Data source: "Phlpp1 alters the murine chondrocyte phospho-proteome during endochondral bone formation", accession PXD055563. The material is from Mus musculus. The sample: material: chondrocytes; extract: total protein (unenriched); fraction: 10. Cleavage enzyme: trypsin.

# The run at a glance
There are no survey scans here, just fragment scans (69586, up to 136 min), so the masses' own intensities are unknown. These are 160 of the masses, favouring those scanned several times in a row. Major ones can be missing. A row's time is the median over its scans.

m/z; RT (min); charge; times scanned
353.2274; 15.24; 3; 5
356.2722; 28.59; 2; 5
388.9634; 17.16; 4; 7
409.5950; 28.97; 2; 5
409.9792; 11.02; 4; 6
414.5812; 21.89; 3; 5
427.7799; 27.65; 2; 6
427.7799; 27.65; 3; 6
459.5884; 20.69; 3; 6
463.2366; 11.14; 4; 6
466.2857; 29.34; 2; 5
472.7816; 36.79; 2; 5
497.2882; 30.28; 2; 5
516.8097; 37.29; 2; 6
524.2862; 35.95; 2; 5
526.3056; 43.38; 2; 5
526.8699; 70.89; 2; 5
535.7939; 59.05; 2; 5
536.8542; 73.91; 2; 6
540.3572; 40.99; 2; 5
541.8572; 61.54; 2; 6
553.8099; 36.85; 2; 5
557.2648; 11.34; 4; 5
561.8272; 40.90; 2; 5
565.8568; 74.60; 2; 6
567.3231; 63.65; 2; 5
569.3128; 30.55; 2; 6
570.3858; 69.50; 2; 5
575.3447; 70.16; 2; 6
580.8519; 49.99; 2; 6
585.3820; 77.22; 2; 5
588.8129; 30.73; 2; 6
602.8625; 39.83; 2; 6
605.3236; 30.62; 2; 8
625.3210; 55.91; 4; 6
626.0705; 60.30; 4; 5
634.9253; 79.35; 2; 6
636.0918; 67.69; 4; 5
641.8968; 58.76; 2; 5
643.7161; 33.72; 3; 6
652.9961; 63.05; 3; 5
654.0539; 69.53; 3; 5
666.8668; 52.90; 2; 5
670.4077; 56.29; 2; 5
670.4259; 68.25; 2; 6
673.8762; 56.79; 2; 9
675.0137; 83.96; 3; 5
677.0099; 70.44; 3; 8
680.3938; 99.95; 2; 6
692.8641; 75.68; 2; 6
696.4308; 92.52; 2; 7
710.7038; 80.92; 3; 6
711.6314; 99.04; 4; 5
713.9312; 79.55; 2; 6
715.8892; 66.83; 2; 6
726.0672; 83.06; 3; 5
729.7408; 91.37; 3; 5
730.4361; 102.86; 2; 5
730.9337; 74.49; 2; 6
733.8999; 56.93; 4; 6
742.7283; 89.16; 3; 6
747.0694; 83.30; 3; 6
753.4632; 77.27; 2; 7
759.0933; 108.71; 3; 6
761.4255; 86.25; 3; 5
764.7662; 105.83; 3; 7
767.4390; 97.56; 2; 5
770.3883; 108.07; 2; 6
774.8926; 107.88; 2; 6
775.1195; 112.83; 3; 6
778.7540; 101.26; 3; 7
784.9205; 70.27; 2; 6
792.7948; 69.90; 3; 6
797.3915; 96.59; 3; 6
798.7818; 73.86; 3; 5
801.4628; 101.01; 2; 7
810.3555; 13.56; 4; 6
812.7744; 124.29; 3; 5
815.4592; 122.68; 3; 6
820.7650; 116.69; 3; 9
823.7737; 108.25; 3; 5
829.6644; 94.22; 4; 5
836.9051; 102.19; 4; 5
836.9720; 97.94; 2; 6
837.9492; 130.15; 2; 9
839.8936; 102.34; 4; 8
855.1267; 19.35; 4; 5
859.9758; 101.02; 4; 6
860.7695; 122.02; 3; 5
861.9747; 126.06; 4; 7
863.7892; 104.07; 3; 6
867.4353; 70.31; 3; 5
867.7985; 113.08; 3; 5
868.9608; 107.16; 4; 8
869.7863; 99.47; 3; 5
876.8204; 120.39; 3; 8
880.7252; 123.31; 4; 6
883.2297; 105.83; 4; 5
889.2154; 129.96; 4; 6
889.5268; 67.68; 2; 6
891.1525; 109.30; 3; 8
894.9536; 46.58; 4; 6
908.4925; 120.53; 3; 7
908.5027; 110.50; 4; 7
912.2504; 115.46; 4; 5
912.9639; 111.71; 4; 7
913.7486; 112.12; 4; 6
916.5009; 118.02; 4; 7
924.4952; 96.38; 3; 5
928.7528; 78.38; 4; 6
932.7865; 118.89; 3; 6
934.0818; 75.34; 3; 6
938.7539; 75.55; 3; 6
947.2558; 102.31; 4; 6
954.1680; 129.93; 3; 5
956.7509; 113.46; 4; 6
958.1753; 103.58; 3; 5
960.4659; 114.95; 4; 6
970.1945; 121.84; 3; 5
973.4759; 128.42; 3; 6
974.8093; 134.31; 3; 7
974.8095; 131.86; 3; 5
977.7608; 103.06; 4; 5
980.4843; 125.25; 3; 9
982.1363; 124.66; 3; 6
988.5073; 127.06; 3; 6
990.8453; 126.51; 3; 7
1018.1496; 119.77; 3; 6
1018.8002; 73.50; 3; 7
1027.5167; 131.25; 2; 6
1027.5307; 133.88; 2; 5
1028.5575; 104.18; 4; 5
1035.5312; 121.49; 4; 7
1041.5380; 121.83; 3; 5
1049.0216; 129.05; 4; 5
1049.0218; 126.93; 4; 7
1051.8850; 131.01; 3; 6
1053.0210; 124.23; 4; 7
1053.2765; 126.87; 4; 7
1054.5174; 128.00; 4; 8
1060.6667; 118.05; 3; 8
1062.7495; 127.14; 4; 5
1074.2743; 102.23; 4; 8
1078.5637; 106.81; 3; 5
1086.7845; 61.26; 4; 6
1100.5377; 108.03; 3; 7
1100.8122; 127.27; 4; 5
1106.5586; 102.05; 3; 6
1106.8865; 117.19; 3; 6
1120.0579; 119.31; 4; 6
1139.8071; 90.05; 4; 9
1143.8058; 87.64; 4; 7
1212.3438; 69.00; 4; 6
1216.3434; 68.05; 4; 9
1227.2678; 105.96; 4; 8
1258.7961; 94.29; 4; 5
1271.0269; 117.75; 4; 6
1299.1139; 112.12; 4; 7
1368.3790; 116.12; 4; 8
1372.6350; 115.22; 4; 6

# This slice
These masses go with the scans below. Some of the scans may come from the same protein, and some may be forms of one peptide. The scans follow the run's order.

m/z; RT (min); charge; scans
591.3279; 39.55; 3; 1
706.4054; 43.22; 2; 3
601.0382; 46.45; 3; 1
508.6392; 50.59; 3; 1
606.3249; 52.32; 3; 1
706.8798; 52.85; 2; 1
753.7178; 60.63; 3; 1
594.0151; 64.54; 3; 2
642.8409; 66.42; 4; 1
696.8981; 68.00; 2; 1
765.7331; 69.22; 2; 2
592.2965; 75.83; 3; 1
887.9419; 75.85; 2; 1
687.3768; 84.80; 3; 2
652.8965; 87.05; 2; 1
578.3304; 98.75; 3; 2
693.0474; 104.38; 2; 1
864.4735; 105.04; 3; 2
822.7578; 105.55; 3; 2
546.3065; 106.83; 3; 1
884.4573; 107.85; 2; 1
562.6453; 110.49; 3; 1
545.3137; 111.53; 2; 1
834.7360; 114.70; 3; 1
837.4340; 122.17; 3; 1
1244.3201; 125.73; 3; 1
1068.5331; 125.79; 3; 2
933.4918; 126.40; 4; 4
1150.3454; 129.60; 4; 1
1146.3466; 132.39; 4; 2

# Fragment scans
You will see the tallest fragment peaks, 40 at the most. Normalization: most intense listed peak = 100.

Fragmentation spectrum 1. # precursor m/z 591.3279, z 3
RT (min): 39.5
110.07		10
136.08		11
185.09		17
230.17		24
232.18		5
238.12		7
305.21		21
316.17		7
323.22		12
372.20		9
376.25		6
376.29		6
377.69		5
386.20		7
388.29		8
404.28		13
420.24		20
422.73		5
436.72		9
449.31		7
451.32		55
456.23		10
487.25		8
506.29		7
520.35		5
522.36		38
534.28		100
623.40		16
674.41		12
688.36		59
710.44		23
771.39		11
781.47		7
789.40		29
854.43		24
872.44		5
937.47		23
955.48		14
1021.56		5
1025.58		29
Annotation: 305.21 whole tag; 420.24 b(1); 451.32 y(1); 506.29 a(2); 522.36 y(2); 534.28 b(2); 623.40 y(3); 688.36 b(4); 710.44 y(4); 771.39 b(5)-18; 781.47 y(5); 789.40 b(5); 872.44 b(6)-18
Assignment: [+304.2071]-DNPGTTTASTAK[+304.2071]
Confidence in the match: confident

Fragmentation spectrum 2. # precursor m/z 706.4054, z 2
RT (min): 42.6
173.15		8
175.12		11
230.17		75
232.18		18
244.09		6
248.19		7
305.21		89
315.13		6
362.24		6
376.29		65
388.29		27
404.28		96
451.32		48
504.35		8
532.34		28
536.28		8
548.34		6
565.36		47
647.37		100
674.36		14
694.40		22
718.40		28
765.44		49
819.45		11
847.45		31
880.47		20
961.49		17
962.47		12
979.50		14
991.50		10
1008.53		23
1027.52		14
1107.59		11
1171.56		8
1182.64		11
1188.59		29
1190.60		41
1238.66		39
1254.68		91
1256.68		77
Annotation: 244.09 internal QD; 305.21 whole tag; 315.13 internal QDA; 376.29 a(1); 404.28 b(1); 451.32 y(1); 504.35 a(2); 532.34 b(2); 548.34 y(2)-17; 565.36 y(2); 647.37 b(3); 694.40 y(3); 718.40 b(4); 765.44 y(4); 819.45 a(5); 847.45 b(5); 880.47 y(5); 961.49 b(6); 991.50 y(6)-17; 1008.53 y(6)
Assignment: [+304.2071]-VQDAENK[+304.2071]
Confidence in the match: confident

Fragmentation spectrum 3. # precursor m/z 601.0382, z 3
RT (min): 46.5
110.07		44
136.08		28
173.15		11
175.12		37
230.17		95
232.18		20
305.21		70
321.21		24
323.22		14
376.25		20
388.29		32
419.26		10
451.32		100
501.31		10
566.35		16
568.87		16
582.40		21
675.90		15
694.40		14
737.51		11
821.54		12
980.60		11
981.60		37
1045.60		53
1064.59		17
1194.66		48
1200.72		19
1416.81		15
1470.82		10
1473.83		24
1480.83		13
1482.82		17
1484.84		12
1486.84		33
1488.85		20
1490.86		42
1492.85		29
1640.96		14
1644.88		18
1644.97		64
Annotation: 305.21 whole tag; 451.32 y(1); 566.35 y(2); 675.90 b(6)^2; 694.40 y(3); 737.51 b(1); 1064.59 y(6)
Assignment: [+304.2071]-K[+304.2071]LQEQDK[+304.2071]
Confidence in the match: fairly confident

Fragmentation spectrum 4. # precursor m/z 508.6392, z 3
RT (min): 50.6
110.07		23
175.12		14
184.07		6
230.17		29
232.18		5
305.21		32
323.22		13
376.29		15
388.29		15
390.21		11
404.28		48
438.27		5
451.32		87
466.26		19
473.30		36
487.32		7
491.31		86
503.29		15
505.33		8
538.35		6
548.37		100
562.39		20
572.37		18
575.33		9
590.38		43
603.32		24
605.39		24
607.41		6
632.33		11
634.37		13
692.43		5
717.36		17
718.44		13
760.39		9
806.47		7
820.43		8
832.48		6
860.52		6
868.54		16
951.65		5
Annotation: 305.21 whole tag; 376.29 a(1); 404.28 b(1); 451.32 y(1); 473.30 b(2)-18; 491.31 b(2); 548.37 y(2); 562.39 a(3); 572.37 b(3)-18; 590.38 b(3); 605.39 y(3); 692.43 y(4); 718.44 b(4); 806.47 y(6); 832.48 b(6)
Assignment: [+304.2071]-VSVQGGSGPK[+304.2071]
Confidence in the match: confident

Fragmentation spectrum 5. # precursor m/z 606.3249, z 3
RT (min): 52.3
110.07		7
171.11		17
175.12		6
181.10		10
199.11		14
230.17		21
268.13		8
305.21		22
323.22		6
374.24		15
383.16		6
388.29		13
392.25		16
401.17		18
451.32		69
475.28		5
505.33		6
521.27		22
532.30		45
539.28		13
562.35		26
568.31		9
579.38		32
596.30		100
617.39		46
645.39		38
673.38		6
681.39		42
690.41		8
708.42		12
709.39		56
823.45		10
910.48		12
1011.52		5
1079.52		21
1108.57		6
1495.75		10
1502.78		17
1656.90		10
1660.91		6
Annotation: 171.11 internal GL; 181.10 internal PT-18; 199.11 internal PT; 305.21 whole tag; 392.25 b(1); 401.17 internal PTSD; 451.32 y(1); 475.28 b(2)-64; 521.27 b(2)-18; 532.30 b(3)-64; 539.28 b(2); 562.35 y(2)-17; 568.31 a(3); 579.38 y(2); 596.30 b(3); 645.39 b(4)-64; 681.39 a(4); 690.41 y(3)-18; 708.42 y(3); 709.39 b(4); 823.45 y(4); 910.48 y(5); 1011.52 y(6); 1108.57 y(7)
Assignment: [+304.2071]-SM[+15.9949]GLPTSDEQK[+304.2071]
Confidence in the match: confident

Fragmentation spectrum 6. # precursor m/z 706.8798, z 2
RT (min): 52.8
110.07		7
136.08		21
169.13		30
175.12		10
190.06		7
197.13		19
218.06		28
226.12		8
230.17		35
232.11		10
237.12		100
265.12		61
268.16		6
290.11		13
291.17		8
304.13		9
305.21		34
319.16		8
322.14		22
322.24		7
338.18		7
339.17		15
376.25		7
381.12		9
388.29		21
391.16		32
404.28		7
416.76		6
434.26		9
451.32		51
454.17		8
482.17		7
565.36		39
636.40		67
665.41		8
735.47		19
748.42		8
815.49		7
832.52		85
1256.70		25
Annotation: 136.08 imm Y; 169.13 internal VP-28; 190.06 internal GC[+57.0215]-28; 197.13 internal VP; 218.06 internal GC[+57.0215]; 237.12 a(2); 265.12 b(2); 268.16 internal PVA; 304.13 b(3)-18; 305.21 whole tag; 322.14 b(3); 381.12 internal YGC[+57.0215]; 416.76 y(5)^2; 451.32 y(1); 454.17 a(4); 482.17 b(4); 565.36 y(2); 636.40 y(3); 735.47 y(4); 815.49 y(5)-17; 832.52 y(5)
Assignment: TYGC[+57.0215]VPVANK[+304.2071]
Confidence in the match: confident

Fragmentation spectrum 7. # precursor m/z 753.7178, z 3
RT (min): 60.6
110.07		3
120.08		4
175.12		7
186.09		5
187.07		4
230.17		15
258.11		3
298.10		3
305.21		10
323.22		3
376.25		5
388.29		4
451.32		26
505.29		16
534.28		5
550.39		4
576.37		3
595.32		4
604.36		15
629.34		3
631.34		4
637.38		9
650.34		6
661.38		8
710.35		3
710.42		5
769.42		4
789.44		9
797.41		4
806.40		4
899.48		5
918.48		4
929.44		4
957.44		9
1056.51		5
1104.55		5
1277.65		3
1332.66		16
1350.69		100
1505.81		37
Annotation: 120.08 imm F; 258.11 internal GEA; 305.21 whole tag; 376.25 b(1); 451.32 y(1); 505.29 b(2); 576.37 a(3); 604.36 b(3); 637.38 y(3); 661.38 b(4); 789.44 b(5); 899.48 y(5); 918.48 b(6); 1104.55 b(8)
Assignment: [+304.2071]-AEVGQEGEAGQFDGEK[+304.2071]
Confidence in the match: confident

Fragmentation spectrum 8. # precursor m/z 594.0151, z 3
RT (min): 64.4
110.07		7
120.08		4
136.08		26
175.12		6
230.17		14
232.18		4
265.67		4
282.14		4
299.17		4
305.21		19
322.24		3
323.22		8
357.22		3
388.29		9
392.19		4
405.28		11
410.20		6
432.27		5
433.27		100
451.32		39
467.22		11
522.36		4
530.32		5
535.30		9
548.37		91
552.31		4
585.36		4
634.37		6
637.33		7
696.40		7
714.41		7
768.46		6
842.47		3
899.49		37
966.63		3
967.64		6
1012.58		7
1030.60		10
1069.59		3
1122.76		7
Annotation: 136.08 imm Y; 282.14 internal PPS; 299.17 internal QGL; 305.21 whole tag; 405.28 a(1); 410.20 internal PPSQ; 433.27 b(1); 451.32 y(1); 467.22 internal PPSQG; 530.32 b(2); 548.37 y(2); 696.40 b(4)-18; 714.41 b(4); 768.46 y(4); 842.47 b(5); 899.49 b(6); 1069.59 b(8)
Assignment: [+304.2071]-QPPSQGLGYPK[+304.2071]
Confidence in the match: confident

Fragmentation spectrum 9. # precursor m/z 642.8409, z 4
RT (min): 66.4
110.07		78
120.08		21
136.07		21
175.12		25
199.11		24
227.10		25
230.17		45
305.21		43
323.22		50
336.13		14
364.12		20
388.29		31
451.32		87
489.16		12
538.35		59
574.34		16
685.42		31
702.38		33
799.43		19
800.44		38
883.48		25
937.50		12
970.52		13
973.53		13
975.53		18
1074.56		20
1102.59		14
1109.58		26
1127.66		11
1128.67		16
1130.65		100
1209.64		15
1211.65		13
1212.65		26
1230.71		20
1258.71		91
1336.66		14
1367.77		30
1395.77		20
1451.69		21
Annotation: 110.07 imm H; 120.08 imm F; 199.11 internal PE-28; 227.10 internal PE; 305.21 whole tag; 451.32 y(1); 489.16 internal PEM[+15.9949]D; 538.35 y(2); 685.42 y(3); 800.44 y(4); 883.48 y(5)-64; 1109.58 y(7)-64; 1130.65 b(4); 1230.71 a(5); 1258.71 b(5); 1367.77 a(6); 1395.77 b(6)
Assignment: [+304.2071]-K[+304.2071]FMDQHPEM[+15.9949]DFSK[+304.2071]
Confidence in the match: confident

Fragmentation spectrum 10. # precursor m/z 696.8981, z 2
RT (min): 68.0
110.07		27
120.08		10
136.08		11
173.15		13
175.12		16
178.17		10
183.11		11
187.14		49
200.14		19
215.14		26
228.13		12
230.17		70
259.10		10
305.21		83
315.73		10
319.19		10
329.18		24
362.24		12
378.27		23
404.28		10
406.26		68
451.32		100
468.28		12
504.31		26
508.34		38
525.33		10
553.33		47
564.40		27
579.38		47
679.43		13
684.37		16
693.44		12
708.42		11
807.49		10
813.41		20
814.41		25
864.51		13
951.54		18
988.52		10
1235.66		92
Annotation: 120.08 imm F; 305.21 whole tag; 378.27 a(1); 406.26 b(1); 451.32 y(1); 508.34 y(2); 525.33 a(2); 553.33 b(2); 579.38 y(3); 684.37 b(3); 708.42 y(4); 813.41 b(4); 814.41 b(4)+i
Assignment: [+304.2071]-TFMEAGK[+304.2071] via the M+1 peak
Confidence in the match: confident

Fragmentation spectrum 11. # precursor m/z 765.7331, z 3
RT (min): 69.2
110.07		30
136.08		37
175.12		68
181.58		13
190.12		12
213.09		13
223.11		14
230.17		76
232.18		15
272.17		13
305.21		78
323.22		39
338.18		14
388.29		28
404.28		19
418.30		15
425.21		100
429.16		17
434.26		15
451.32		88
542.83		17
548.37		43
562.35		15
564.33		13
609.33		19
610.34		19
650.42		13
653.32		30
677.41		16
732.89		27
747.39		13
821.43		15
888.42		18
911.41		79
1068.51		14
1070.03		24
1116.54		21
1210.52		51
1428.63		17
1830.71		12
Annotation: 136.08 imm Y; 175.12 y(1); 305.21 whole tag; 338.18 y(2); 425.21 y(3); 429.16 internal PSDE; 542.83 b(4)^2; 653.32 y(5); 821.43 b(9)^2; 911.41 y(7); 1210.52 y(10); 1428.63 y(12)
Assignment: [+304.2071]-K[+304.2071]EFAPSDEELDSYR via the M+1 peak
Confidence in the match: confident

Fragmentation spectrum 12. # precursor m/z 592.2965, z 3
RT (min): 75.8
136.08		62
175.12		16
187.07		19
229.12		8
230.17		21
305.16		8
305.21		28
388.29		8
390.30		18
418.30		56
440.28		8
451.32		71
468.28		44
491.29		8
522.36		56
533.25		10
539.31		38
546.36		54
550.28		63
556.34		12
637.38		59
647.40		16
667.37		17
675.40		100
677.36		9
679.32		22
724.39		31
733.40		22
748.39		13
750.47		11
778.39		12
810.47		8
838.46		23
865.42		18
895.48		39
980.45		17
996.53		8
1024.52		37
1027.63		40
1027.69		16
Annotation: 136.08 imm Y; 175.12 y(1); 305.16 y(2)-17; 305.21 whole tag; 440.28 a(1); 468.28 b(1); 533.25 y(4)-17; 539.31 b(2); 550.28 y(4); 667.37 b(3); 679.32 y(5); 724.39 b(4); 778.39 y(6); 865.42 y(7); 980.45 y(8)
Assignment: [+304.2071]-YAQGADSVEPMFR
Confidence in the match: confident

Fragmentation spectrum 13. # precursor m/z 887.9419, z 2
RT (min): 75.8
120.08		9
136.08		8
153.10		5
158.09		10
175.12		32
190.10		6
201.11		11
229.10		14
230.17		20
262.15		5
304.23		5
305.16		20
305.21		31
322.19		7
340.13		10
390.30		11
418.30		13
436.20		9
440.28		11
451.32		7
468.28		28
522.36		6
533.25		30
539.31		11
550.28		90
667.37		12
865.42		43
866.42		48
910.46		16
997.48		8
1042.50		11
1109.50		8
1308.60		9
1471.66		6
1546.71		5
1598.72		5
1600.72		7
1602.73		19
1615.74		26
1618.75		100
The same neutral mass as scan 12, at another charge and at about the same time. Shared peaks include that scan's b(1), b(2), b(3), y(1), y(4) and y(7).
Annotation: 120.08 imm F; 136.08 imm Y; 158.09 y(1)-17; 175.12 y(1); 201.11 internal PM-28; 229.10 internal PM; 305.16 y(2)-17; 305.21 whole tag; 322.19 y(2); 436.20 y(3)-17; 440.28 a(1); 468.28 b(1); 533.25 y(4)-17; 539.31 b(2); 550.28 y(4); 667.37 b(3); 865.42 y(7); 866.42 y(7)+i; 910.46 b(6); 997.48 b(7)
Assignment: [+304.2071]-YAQGADSVEPMFR
Confidence in the match: confident

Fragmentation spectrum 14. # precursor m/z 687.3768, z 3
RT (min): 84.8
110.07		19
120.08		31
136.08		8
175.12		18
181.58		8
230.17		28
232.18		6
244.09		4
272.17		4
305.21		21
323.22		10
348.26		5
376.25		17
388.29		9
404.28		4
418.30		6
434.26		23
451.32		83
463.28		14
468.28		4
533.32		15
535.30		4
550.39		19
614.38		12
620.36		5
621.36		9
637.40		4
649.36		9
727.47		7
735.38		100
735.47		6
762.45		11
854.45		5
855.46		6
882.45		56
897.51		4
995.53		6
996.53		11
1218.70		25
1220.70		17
Annotation: 120.08 imm F; 244.09 internal QD; 305.21 whole tag; 434.26 b(1); 451.32 y(1); 533.32 b(2); 550.39 y(2); 620.36 b(3); 735.38 b(4); 735.47 y(4); 854.45 a(5); 882.45 b(5); 995.53 b(6)
Assignment: [+304.2071]-EVSDFIQDSGQVK[+304.2071]
Confidence in the match: confident

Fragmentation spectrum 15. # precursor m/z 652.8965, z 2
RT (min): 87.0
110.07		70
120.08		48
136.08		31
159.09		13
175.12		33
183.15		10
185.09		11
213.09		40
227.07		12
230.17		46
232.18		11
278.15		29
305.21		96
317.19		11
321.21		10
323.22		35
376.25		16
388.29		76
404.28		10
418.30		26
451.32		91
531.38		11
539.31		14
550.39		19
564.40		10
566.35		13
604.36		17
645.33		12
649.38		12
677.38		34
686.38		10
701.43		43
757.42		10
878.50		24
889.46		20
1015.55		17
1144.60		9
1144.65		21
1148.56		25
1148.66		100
Annotation: 175.12 y(1); 305.21 whole tag; 376.25 b(1); 604.36 b(3); 701.43 y(7)
Assignment: [+304.2071]-ALDLAAGITR
Confidence in the match: fairly confident

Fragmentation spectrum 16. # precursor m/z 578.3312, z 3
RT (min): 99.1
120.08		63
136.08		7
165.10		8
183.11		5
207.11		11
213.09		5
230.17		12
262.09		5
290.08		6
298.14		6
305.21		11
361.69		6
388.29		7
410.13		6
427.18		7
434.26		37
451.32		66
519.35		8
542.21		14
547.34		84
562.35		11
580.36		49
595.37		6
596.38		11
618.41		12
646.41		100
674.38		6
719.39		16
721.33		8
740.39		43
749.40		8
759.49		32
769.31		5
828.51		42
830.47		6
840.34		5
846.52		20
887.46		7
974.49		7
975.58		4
Annotation: 120.08 imm F; 262.09 internal C[+57.0215]E-28; 290.08 internal C[+57.0215]E; 305.21 whole tag; 361.69 y(3)-18^2; 434.26 b(1); 451.32 y(1); 519.35 a(2); 547.34 b(2); 562.35 y(2)-18; 580.36 y(2); 618.41 a(3); 646.41 b(3); 740.39 y(3); 759.49 b(4); 828.51 b(5)-18; 846.52 b(5); 887.46 y(4); 974.49 y(5); 975.58 b(6)-18
Assignment: [+304.2071]-ELVLSFC[+57.0215]EK[+304.2071]
Confidence in the match: confident

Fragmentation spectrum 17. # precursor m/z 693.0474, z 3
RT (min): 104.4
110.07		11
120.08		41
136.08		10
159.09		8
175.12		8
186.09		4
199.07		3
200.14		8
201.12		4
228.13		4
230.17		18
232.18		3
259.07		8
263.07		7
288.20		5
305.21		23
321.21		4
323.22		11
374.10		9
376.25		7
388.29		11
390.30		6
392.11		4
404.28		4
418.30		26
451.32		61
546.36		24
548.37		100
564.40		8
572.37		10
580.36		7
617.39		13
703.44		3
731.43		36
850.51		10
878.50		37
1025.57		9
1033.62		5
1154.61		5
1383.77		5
Annotation: 120.08 imm F; 186.09 internal AN; 263.07 internal M[+15.9949]D; 305.21 whole tag; 374.10 internal EM[+15.9949]D-18; 390.30 a(1); 392.11 internal EM[+15.9949]D; 418.30 b(1); 451.32 y(1); 546.36 b(2); 548.37 y(2); 617.39 b(3); 703.44 a(4); 731.43 b(4); 850.51 a(5); 878.50 b(5); 1025.57 b(6); 1154.61 b(7)
Assignment: [+304.2071]-LQANFFEM[+15.9949]DIPK[+304.2071]
Confidence in the match: confident

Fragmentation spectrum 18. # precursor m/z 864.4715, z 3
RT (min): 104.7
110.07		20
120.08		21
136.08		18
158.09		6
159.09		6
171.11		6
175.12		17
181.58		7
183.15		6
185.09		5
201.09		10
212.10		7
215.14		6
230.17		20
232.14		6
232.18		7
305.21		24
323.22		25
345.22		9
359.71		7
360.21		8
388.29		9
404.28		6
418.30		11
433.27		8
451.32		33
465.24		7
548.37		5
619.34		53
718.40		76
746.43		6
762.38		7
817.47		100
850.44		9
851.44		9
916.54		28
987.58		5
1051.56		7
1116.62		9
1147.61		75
Annotation: 136.08 imm Y; 158.09 y(1)-17; 171.11 internal VA; 175.12 y(1); 185.09 internal PS; 201.09 internal AE; 232.14 y(2); 305.21 whole tag; 345.22 y(3); 433.27 b(1); 619.34 b(3); 718.40 b(4); 817.47 b(5); 850.44 y(8); 851.44 y(8)+i; 916.54 b(6); 987.58 b(7); 1116.62 b(8); 1147.61 y(11)
Assignment: [+304.2071]-QADVVVAEVTQPSLGVGYELGR
Confidence in the match: confident

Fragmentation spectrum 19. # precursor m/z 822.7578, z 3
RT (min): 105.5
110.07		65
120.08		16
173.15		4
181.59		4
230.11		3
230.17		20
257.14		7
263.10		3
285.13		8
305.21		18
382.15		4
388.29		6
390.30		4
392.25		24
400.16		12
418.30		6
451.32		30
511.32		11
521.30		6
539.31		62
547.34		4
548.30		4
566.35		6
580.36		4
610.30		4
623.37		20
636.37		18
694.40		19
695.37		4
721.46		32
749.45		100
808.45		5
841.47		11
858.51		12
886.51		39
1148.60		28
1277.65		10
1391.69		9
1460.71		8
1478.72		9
Annotation: 110.07 imm H; 120.08 imm F; 257.14 internal HF-28; 263.10 internal FD; 285.13 internal HF; 305.21 whole tag; 392.25 b(1); 400.16 internal HFD; 451.32 y(1); 511.32 a(2); 521.30 b(2)-18; 539.31 b(2); 566.35 y(2); 610.30 internal PLHFD; 623.37 y(3); 636.37 b(3); 694.40 y(4); 721.46 a(4); 749.45 b(4); 841.47 y(5); 858.51 a(5); 886.51 b(5); 1148.60 b(7); 1277.65 b(8); 1391.69 b(9); 1460.71 b(10)-18; 1478.72 b(10)
Assignment: [+304.2071]-SFPLHFDENSFFAGDK[+304.2071]
Confidence in the match: confident

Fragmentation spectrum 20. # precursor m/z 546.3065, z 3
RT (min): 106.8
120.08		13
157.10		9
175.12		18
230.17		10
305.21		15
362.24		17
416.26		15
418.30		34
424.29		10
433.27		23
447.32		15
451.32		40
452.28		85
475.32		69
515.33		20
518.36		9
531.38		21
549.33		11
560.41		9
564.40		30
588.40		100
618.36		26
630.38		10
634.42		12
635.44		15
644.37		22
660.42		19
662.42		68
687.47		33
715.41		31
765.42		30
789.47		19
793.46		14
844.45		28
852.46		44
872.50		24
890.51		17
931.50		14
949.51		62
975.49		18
Annotation: 120.08 imm F; 175.12 y(1); 305.21 whole tag; 416.26 y(3); 424.29 a(1); 452.28 b(1); 515.33 y(4); 549.33 b(2); 634.42 a(3); 644.37 y(5); 662.42 b(3); 715.41 y(6); 793.46 b(4); 844.45 y(7); 975.49 y(8)
Assignment: [+304.2071]-FPLMEAEVLQR
Confidence in the match: confident
Further peaks fit a co-eluting peptide: [+304.2071]-IIEETLALK[+304.2071] (3+), giving 451.32 y(1); 531.38 b(2); 564.40 y(2); 635.44 y(3); 660.42 b(3); 789.47 b(4); 890.51 b(5)

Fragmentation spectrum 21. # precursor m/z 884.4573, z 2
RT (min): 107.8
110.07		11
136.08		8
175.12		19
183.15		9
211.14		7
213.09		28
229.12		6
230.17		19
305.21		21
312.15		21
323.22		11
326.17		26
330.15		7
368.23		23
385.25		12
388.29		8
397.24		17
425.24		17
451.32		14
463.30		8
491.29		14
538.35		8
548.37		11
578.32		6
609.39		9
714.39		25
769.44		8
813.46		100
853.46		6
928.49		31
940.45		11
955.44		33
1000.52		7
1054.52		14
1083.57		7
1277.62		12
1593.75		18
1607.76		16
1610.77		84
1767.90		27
Annotation: 175.12 y(1); 183.15 internal PL-28; 211.14 internal PL; 305.21 whole tag; 312.15 internal DVP; 330.15 internal PMT; 368.23 y(3)-17; 385.25 y(3); 463.30 a(1); 491.29 b(1); 578.32 b(2); 714.39 y(6); 813.46 y(7); 928.49 y(8); 955.44 b(5); 1054.52 b(6); 1277.62 y(11); 1767.90 parent
Assignment: [+304.2071]-WSFDDVPMTPLR
Confidence in the match: confident

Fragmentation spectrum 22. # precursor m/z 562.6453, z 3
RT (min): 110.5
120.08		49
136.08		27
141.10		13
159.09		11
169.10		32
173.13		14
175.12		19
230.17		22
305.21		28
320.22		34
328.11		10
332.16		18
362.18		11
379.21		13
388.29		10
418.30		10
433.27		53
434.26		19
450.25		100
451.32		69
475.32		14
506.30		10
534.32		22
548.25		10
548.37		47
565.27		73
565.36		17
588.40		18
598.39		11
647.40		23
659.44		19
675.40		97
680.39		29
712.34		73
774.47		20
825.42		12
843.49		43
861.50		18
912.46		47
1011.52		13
Annotation: 120.08 imm F; 175.12 y(1); 305.21 whole tag; 362.18 y(3)-17; 379.21 y(3); 433.27 b(1); 450.25 y(4); 534.32 a(2); 548.25 y(5)-17; 565.27 y(5); 647.40 a(3); 675.40 b(3); 712.34 y(6); 774.47 b(4); 825.42 y(7); 843.49 b(5)-18; 861.50 b(5); 912.46 y(8); 1011.52 y(9)
Assignment: [+304.2071]-QEIVSLFN[+0.9840]AFGR
Confidence in the match: confident

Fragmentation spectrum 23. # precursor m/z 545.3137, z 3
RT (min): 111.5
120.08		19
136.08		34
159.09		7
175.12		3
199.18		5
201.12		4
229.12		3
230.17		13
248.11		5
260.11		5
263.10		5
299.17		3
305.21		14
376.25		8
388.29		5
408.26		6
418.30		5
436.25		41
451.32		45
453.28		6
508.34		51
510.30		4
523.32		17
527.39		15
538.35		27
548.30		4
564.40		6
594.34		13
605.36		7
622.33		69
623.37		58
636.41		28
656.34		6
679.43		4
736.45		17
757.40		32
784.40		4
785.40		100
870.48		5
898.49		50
Annotation: 136.08 imm Y; 159.09 imm W; 201.12 internal LD-28; 229.12 internal LD; 305.21 whole tag; 408.26 a(1); 436.25 b(1); 451.32 y(1); 508.34 y(2); 594.34 a(2); 605.36 y(3)-18; 622.33 b(2); 623.37 y(3); 736.45 y(4); 757.40 a(3); 785.40 b(3); 870.48 a(4); 898.49 b(4)
Assignment: [+304.2071]-MWYLLDGK[+304.2071]
Confidence in the match: confident

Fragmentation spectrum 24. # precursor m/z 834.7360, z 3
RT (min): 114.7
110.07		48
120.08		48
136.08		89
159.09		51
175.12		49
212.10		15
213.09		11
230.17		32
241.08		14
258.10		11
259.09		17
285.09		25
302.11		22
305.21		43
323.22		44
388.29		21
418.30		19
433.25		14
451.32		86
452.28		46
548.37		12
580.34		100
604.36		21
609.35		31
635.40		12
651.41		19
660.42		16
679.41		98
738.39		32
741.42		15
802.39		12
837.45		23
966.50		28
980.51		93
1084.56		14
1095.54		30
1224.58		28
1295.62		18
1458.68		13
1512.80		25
Annotation: 110.07 imm H; 120.08 imm F; 136.08 imm Y; 159.09 imm W; 175.12 y(1); 241.08 internal EE-18; 259.09 internal EE; 302.11 internal WD; 305.21 whole tag; 452.28 b(1); 580.34 b(2); 609.35 y(5)-64; 651.41 a(3); 679.41 b(3); 738.39 y(6)-64; 802.39 y(6); 837.45 y(7)-64; 966.50 y(8)-64; 980.51 b(5); 1095.54 y(9)-64; 1224.58 y(10)-64; 1295.62 y(11)-64; 1458.68 y(12)-64
Assignment: [+304.2071]-FQVWDYAEEEVETM[+15.9949]LHR
Confidence in the match: fairly confident

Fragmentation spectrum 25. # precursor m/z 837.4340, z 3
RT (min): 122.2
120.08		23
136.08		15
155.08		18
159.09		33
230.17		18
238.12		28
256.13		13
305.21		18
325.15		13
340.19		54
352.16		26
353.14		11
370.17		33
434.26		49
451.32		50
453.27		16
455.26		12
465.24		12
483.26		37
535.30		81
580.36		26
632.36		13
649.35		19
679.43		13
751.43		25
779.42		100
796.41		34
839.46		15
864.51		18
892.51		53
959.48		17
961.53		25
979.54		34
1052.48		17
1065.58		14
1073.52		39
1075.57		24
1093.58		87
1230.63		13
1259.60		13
Annotation: 120.08 imm F; 136.08 imm Y; 159.09 imm W; 305.21 whole tag; 434.26 b(1); 451.32 y(1); 580.36 y(2); 649.35 b(3); 679.43 y(3); 796.41 b(4); 839.46 y(4); 959.48 b(5); 1073.52 b(6); 1259.60 b(7)
Assignment: [+304.2071]-ENTFYNWLEGLC[+57.0215]VEK[+304.2071]
Confidence in the match: confident

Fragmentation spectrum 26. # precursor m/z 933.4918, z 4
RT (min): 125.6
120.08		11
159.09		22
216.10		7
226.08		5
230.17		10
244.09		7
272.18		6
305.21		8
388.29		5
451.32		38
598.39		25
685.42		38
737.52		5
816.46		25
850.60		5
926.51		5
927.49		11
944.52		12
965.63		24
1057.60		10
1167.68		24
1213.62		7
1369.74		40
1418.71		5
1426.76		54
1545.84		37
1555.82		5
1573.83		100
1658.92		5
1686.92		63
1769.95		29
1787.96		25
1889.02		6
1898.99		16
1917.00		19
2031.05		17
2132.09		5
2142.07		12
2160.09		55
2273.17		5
Annotation: 120.08 imm F; 159.09 imm W; 216.10 internal SQ; 226.08 internal EN-18; 244.09 internal EN; 305.21 whole tag; 451.32 y(1); 598.39 y(2); 685.42 y(3); 737.52 b(1); 816.46 y(4); 850.60 b(2); 926.51 y(5)-18; 927.49 y(5)-17; 944.52 y(5); 965.63 b(3); 1057.60 y(6); 1167.68 b(5); 1369.74 b(7); 1426.76 b(8); 1545.84 a(9); 1555.82 b(9)-18; 1573.83 b(9); 1658.92 a(10); 1686.92 b(10); 1769.95 b(11)-18; 1787.96 b(11); 1898.99 b(12)-18; 1917.00 b(12); 2031.05 b(13); 2132.09 a(14); 2142.07 b(14)-18; 2160.09 b(14); 2273.17 b(15)
Assignment: [+304.2071]-K[+304.2071]IDSDSDGFLTENELSQWIQMSFK[+304.2071]
Confidence in the match: confident

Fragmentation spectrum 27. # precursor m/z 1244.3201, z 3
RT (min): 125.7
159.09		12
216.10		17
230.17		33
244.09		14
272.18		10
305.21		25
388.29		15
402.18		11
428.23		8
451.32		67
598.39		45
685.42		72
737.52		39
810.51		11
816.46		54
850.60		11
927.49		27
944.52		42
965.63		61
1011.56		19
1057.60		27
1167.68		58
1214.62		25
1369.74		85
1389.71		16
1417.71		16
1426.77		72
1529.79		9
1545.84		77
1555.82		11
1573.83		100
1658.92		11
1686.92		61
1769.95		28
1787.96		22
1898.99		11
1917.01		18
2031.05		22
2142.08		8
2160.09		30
The same neutral mass as scan 26, in a different charge state and at about the same time. Recurring here: that scan's b(13), b(14), y(1), y(2), y(3), y(4), y(5) and y(6).
Annotation: 159.09 imm W; 216.10 internal SQ; 244.09 internal EN; 305.21 whole tag; 402.18 internal SQW; 428.23 internal QWI; 451.32 y(1); 598.39 y(2); 685.42 y(3); 737.52 b(1); 816.46 y(4); 850.60 b(2); 927.49 y(5)-17; 944.52 y(5); 965.63 b(3); 1057.60 y(6); 1167.68 b(5); 1369.74 b(7); 1426.77 b(8); 1545.84 a(9); 1555.82 b(9)-18; 1573.83 b(9); 1658.92 a(10); 1686.92 b(10); 1769.95 b(11)-18; 1787.96 b(11); 1898.99 b(12)-18; 1917.01 b(12); 2031.05 b(13); 2142.08 b(14)-18; 2160.09 b(14)
Assignment: [+304.2071]-K[+304.2071]IDSDSDGFLTENELSQWIQMSFK[+304.2071]
Confidence in the match: confident

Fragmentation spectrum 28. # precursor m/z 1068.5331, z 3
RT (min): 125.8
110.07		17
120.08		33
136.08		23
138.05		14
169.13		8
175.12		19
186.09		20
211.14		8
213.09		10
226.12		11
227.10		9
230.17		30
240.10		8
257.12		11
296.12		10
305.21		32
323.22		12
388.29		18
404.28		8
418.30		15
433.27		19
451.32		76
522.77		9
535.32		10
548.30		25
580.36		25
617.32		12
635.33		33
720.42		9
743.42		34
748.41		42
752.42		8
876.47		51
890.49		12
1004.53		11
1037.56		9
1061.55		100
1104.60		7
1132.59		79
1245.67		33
Annotation: 120.08 imm F; 136.08 imm Y; 186.09 internal QG; 257.12 internal QQ; 305.21 whole tag; 433.27 b(1); 451.32 y(1); 548.30 b(2); 580.36 y(2); 617.32 b(3)-18; 635.33 b(3); 720.42 a(4); 743.42 y(3); 748.41 b(4); 876.47 b(5); 890.49 y(4); 1004.53 b(6); 1037.56 y(5); 1061.55 b(7); 1104.60 a(8); 1132.59 b(8); 1245.67 b(9)
Assignment: [+304.2071]-QDSLQQGALMFANAEEEFFYEK[+304.2071]
Confidence in the match: confident

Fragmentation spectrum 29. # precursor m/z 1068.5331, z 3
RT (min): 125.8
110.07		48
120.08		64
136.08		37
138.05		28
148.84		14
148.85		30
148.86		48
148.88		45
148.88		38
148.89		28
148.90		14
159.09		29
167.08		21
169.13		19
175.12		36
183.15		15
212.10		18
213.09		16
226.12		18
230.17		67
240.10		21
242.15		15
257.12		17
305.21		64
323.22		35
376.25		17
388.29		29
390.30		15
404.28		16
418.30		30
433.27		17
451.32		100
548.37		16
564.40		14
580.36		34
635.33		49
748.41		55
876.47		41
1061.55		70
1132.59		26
Same precursor as scan 28 and at about the same time. Recurring here: scan 28's b(1), b(3), b(4), b(5), b(7), b(8), y(1) and y(2).
Annotation: 120.08 imm F; 136.08 imm Y; 242.15 internal GAL; 257.12 internal QGA; 305.21 whole tag; 433.27 b(1); 451.32 y(1); 580.36 y(2); 635.33 b(3); 748.41 b(4); 876.47 b(5); 1061.55 b(7); 1132.59 b(8)
Assignment: [+304.2071]-QDSLQQGALMFANAEEEFFYEK[+304.2071]
Confidence in the match: fairly confident

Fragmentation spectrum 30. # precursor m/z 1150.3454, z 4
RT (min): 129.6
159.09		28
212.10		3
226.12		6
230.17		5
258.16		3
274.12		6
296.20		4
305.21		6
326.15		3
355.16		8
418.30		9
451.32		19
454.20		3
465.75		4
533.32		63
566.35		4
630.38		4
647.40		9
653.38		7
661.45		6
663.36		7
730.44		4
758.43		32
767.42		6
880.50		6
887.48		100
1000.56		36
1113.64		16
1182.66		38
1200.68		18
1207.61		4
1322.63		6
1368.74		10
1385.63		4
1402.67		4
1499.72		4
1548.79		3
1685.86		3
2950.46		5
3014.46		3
Annotation: 159.09 imm W; 212.10 internal PN; 226.12 internal PQ; 274.12 internal SW; 296.20 internal VVP; 305.21 whole tag; 326.15 internal PNN; 355.16 internal PQE; 418.30 b(1); 451.32 y(1); 454.20 internal PNNQ; 533.32 b(2); 566.35 y(2); 630.38 b(3); 653.38 y(3); 730.44 a(4); 758.43 b(4); 767.42 y(4); 880.50 y(5); 887.48 b(5); 1000.56 b(6); 1113.64 b(7); 1182.66 b(8)-18; 1200.68 b(8); 1207.61 y(8)-64; 1322.63 y(9)-64; 1368.74 b(9)-18; 1499.72 y(10); 1685.86 y(12)-64; 2950.46 y(24)-64; 3014.46 y(24)
Assignment: [+304.2071]-LDPQELLSWVVPNNQGIAQEEALHLIDEM[+15.9949]DLNSDK[+304.2071]
Confidence in the match: fairly confident

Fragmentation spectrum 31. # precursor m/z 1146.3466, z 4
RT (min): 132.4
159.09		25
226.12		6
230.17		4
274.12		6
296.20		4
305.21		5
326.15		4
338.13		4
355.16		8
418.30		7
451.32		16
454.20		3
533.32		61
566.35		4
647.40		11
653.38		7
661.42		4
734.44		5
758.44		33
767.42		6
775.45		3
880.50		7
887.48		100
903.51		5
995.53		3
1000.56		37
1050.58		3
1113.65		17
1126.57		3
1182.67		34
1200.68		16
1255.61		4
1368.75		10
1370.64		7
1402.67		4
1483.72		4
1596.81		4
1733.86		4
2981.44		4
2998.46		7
Compared with scan 30, the neutral mass is about 16.00 Da lighter. Shared peaks include scan 30's b(6), b(7), b(8), y(1), y(2), y(3), y(4) and y(5). Shifted by that mass: scan 30's y(10) to 1483.72, y(24) to 2998.46.
Annotation: 159.09 imm W; 226.12 internal PQ; 274.12 internal SW; 296.20 internal VVP; 305.21 whole tag; 326.15 internal PNN; 355.16 internal PQE; 418.30 b(1); 451.32 y(1); 454.20 internal PNNQ; 533.32 b(2); 566.35 y(2); 653.38 y(3); 758.44 b(4); 767.42 y(4); 880.50 y(5); 887.48 b(5); 995.53 y(6); 1000.56 b(6); 1113.65 b(7); 1126.57 y(7); 1182.67 b(8)-18; 1200.68 b(8); 1255.61 y(8); 1368.75 b(9)-18; 1370.64 y(9); 1483.72 y(10); 1596.81 y(11); 1733.86 y(12); 2981.44 y(24)-17; 2998.46 y(24)
Assignment: [+304.2071]-LDPQELLSWVVPNNQGIAQEEALHLIDEMDLNSDK[+304.2071]
Confidence in the match: confident

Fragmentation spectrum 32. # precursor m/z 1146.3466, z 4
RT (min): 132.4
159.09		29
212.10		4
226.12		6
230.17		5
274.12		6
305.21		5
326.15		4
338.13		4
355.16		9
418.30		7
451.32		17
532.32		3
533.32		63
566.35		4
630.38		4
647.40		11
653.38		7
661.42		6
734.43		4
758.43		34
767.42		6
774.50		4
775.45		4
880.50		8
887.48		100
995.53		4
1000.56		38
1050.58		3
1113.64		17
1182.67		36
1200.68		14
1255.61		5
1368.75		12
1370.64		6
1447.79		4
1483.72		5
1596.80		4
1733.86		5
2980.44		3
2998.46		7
Same precursor as scan 31 and at about the same time. Recurring here: that scan's y(5), y(6), y(8), y(9), y(10), y(11), y(12) and y(24).
Annotation: 159.09 imm W; 212.10 internal PN; 226.12 internal PQ; 274.12 internal SW; 305.21 whole tag; 326.15 internal PNN; 355.16 internal PQE; 418.30 b(1); 451.32 y(1); 533.32 b(2); 566.35 y(2); 630.38 b(3); 653.38 y(3); 758.43 b(4); 767.42 y(4); 880.50 y(5); 887.48 b(5); 995.53 y(6); 1000.56 b(6); 1113.64 b(7); 1182.67 b(8)-18; 1200.68 b(8); 1255.61 y(8); 1368.75 b(9)-18; 1370.64 y(9); 1483.72 y(10); 1596.80 y(11); 1733.86 y(12); 2980.44 y(24)-18; 2998.46 y(24)
Assignment: [+304.2071]-LDPQELLSWVVPNNQGIAQEEALHLIDEMDLNSDK[+304.2071]
Confidence in the match: confident

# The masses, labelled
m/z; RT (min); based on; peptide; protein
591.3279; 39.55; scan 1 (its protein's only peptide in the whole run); [+304.2071]-DNPGTTTASTAK[+304.2071]; Fhl1 (or a close relative) (rests on one peptide)
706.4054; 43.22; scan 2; [+304.2071]-VQDAENK[+304.2071]; Ero1a
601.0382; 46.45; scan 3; [+304.2071]-K[+304.2071]LQEQDK[+304.2071]; Spag7
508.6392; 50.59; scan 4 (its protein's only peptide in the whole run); [+304.2071]-VSVQGGSGPK[+304.2071]; Dgat1 (rests on one peptide)
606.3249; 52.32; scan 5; [+304.2071]-SM[+15.9949]GLPTSDEQK[+304.2071]; Nudc
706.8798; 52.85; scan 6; TYGC[+57.0215]VPVANK[+304.2071]; Spag7
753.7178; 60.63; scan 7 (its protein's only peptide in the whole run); [+304.2071]-AEVGQEGEAGQFDGEK[+304.2071]; Akap12 (rests on one peptide)
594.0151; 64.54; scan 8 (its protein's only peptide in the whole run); [+304.2071]-QPPSQGLGYPK[+304.2071]; Prrc2a (rests on one peptide)
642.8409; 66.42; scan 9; [+304.2071]-K[+304.2071]FMDQHPEM[+15.9949]DFSK[+304.2071]; Nudc
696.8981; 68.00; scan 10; [+304.2071]-TFMEAGK[+304.2071] via the M+1 peak; Bccip
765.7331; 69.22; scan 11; [+304.2071]-K[+304.2071]EFAPSDEELDSYR via the M+1 peak; Spag7
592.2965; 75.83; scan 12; [+304.2071]-YAQGADSVEPMFR; Ago2 (or a close relative)
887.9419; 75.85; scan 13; [+304.2071]-YAQGADSVEPMFR; Ago2 (or a close relative)
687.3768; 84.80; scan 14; [+304.2071]-EVSDFIQDSGQVK[+304.2071]; Spag7
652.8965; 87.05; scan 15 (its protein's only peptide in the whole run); [+304.2071]-ALDLAAGITR; Reep6 (rests on one peptide)
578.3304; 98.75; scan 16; [+304.2071]-ELVLSFC[+57.0215]EK[+304.2071]; Bccip
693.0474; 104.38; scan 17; [+304.2071]-LQANFFEM[+15.9949]DIPK[+304.2071]; Ago2
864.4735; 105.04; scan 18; [+304.2071]-QADVVVAEVTQPSLGVGYELGR; Dnph1
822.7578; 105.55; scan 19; [+304.2071]-SFPLHFDENSFFAGDK[+304.2071]; Ero1a
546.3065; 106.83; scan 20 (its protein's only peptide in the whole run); [+304.2071]-FPLMEAEVLQR; Klhl22 (rests on one peptide)
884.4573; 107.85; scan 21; [+304.2071]-WSFDDVPMTPLR; Bccip
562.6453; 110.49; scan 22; [+304.2071]-QEIVSLFN[+0.9840]AFGR; Ero1a
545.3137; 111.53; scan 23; [+304.2071]-MWYLLDGK[+304.2071]; Mrpl13
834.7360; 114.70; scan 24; [+304.2071]-FQVWDYAEEEVETM[+15.9949]LHR; Dnph1
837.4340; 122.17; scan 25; [+304.2071]-ENTFYNWLEGLC[+57.0215]VEK[+304.2071]; Ero1a
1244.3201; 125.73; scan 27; [+304.2071]-K[+304.2071]IDSDSDGFLTENELSQWIQMSFK[+304.2071]; Rcn2
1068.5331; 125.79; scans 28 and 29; [+304.2071]-QDSLQQGALMFANAEEEFFYEK[+304.2071]; Bccip
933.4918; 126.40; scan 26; [+304.2071]-K[+304.2071]IDSDSDGFLTENELSQWIQMSFK[+304.2071]; Rcn2
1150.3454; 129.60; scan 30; [+304.2071]-LDPQELLSWVVPNNQGIAQEEALHLIDEM[+15.9949]DLNSDK[+304.2071]; Rcn2
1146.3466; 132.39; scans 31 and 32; [+304.2071]-LDPQELLSWVVPNNQGIAQEEALHLIDEMDLNSDK[+304.2071]; Rcn2

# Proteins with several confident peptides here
- Scans 2, 19, 22 and 25: 4 peptides of ERO1-like protein alpha (Ero1a, Q8R180). These scans cover residues 226-240, 331-337, 349-364 and 434-445 of its 464 residues.
- Scans 3, 6, 11 and 14: 4 peptides of Sperm-associated antigen 7 (Spag7, Q7TNE3). These scans cover residues 36-42, 55-67, 109-122 and 188-197 of its 227 residues.
- Scans 5 and 9: 2 peptides of Nuclear migration protein nudC (Nudc, O35685). These scans cover residues 299-309 and 316-328 of its 332 residues.
- Scans 10, 16, 21, 28 and 29: 4 peptides of BRCA2 and CDKN1A-interacting protein (Bccip, Q9CWI3). These scans cover residues 149-157, 227-233, 240-261 and 282-293 of its 316 residues.
- Scans 12, 13 and 17: 2 peptides of Protein argonaute-2 (Ago2, Q8CJG0). These scans cover residues 41-52 and 495-507 of its 860 residues. 1 of the peptides could also come from a close relative.
- Scans 18 and 24: 2 peptides of 5-hydroxymethyl-dUMP N-hydrolase (Dnph1, Q80VJ3). These scans cover residues 75-96 and 129-145 of its 173 residues.
- Scans 26, 27, 30, 31 and 32: 2 peptides of Reticulocalbin-2 (Rcn2, Q8BP92). These scans cover residues 75-98 and 250-284 of its 320 residues.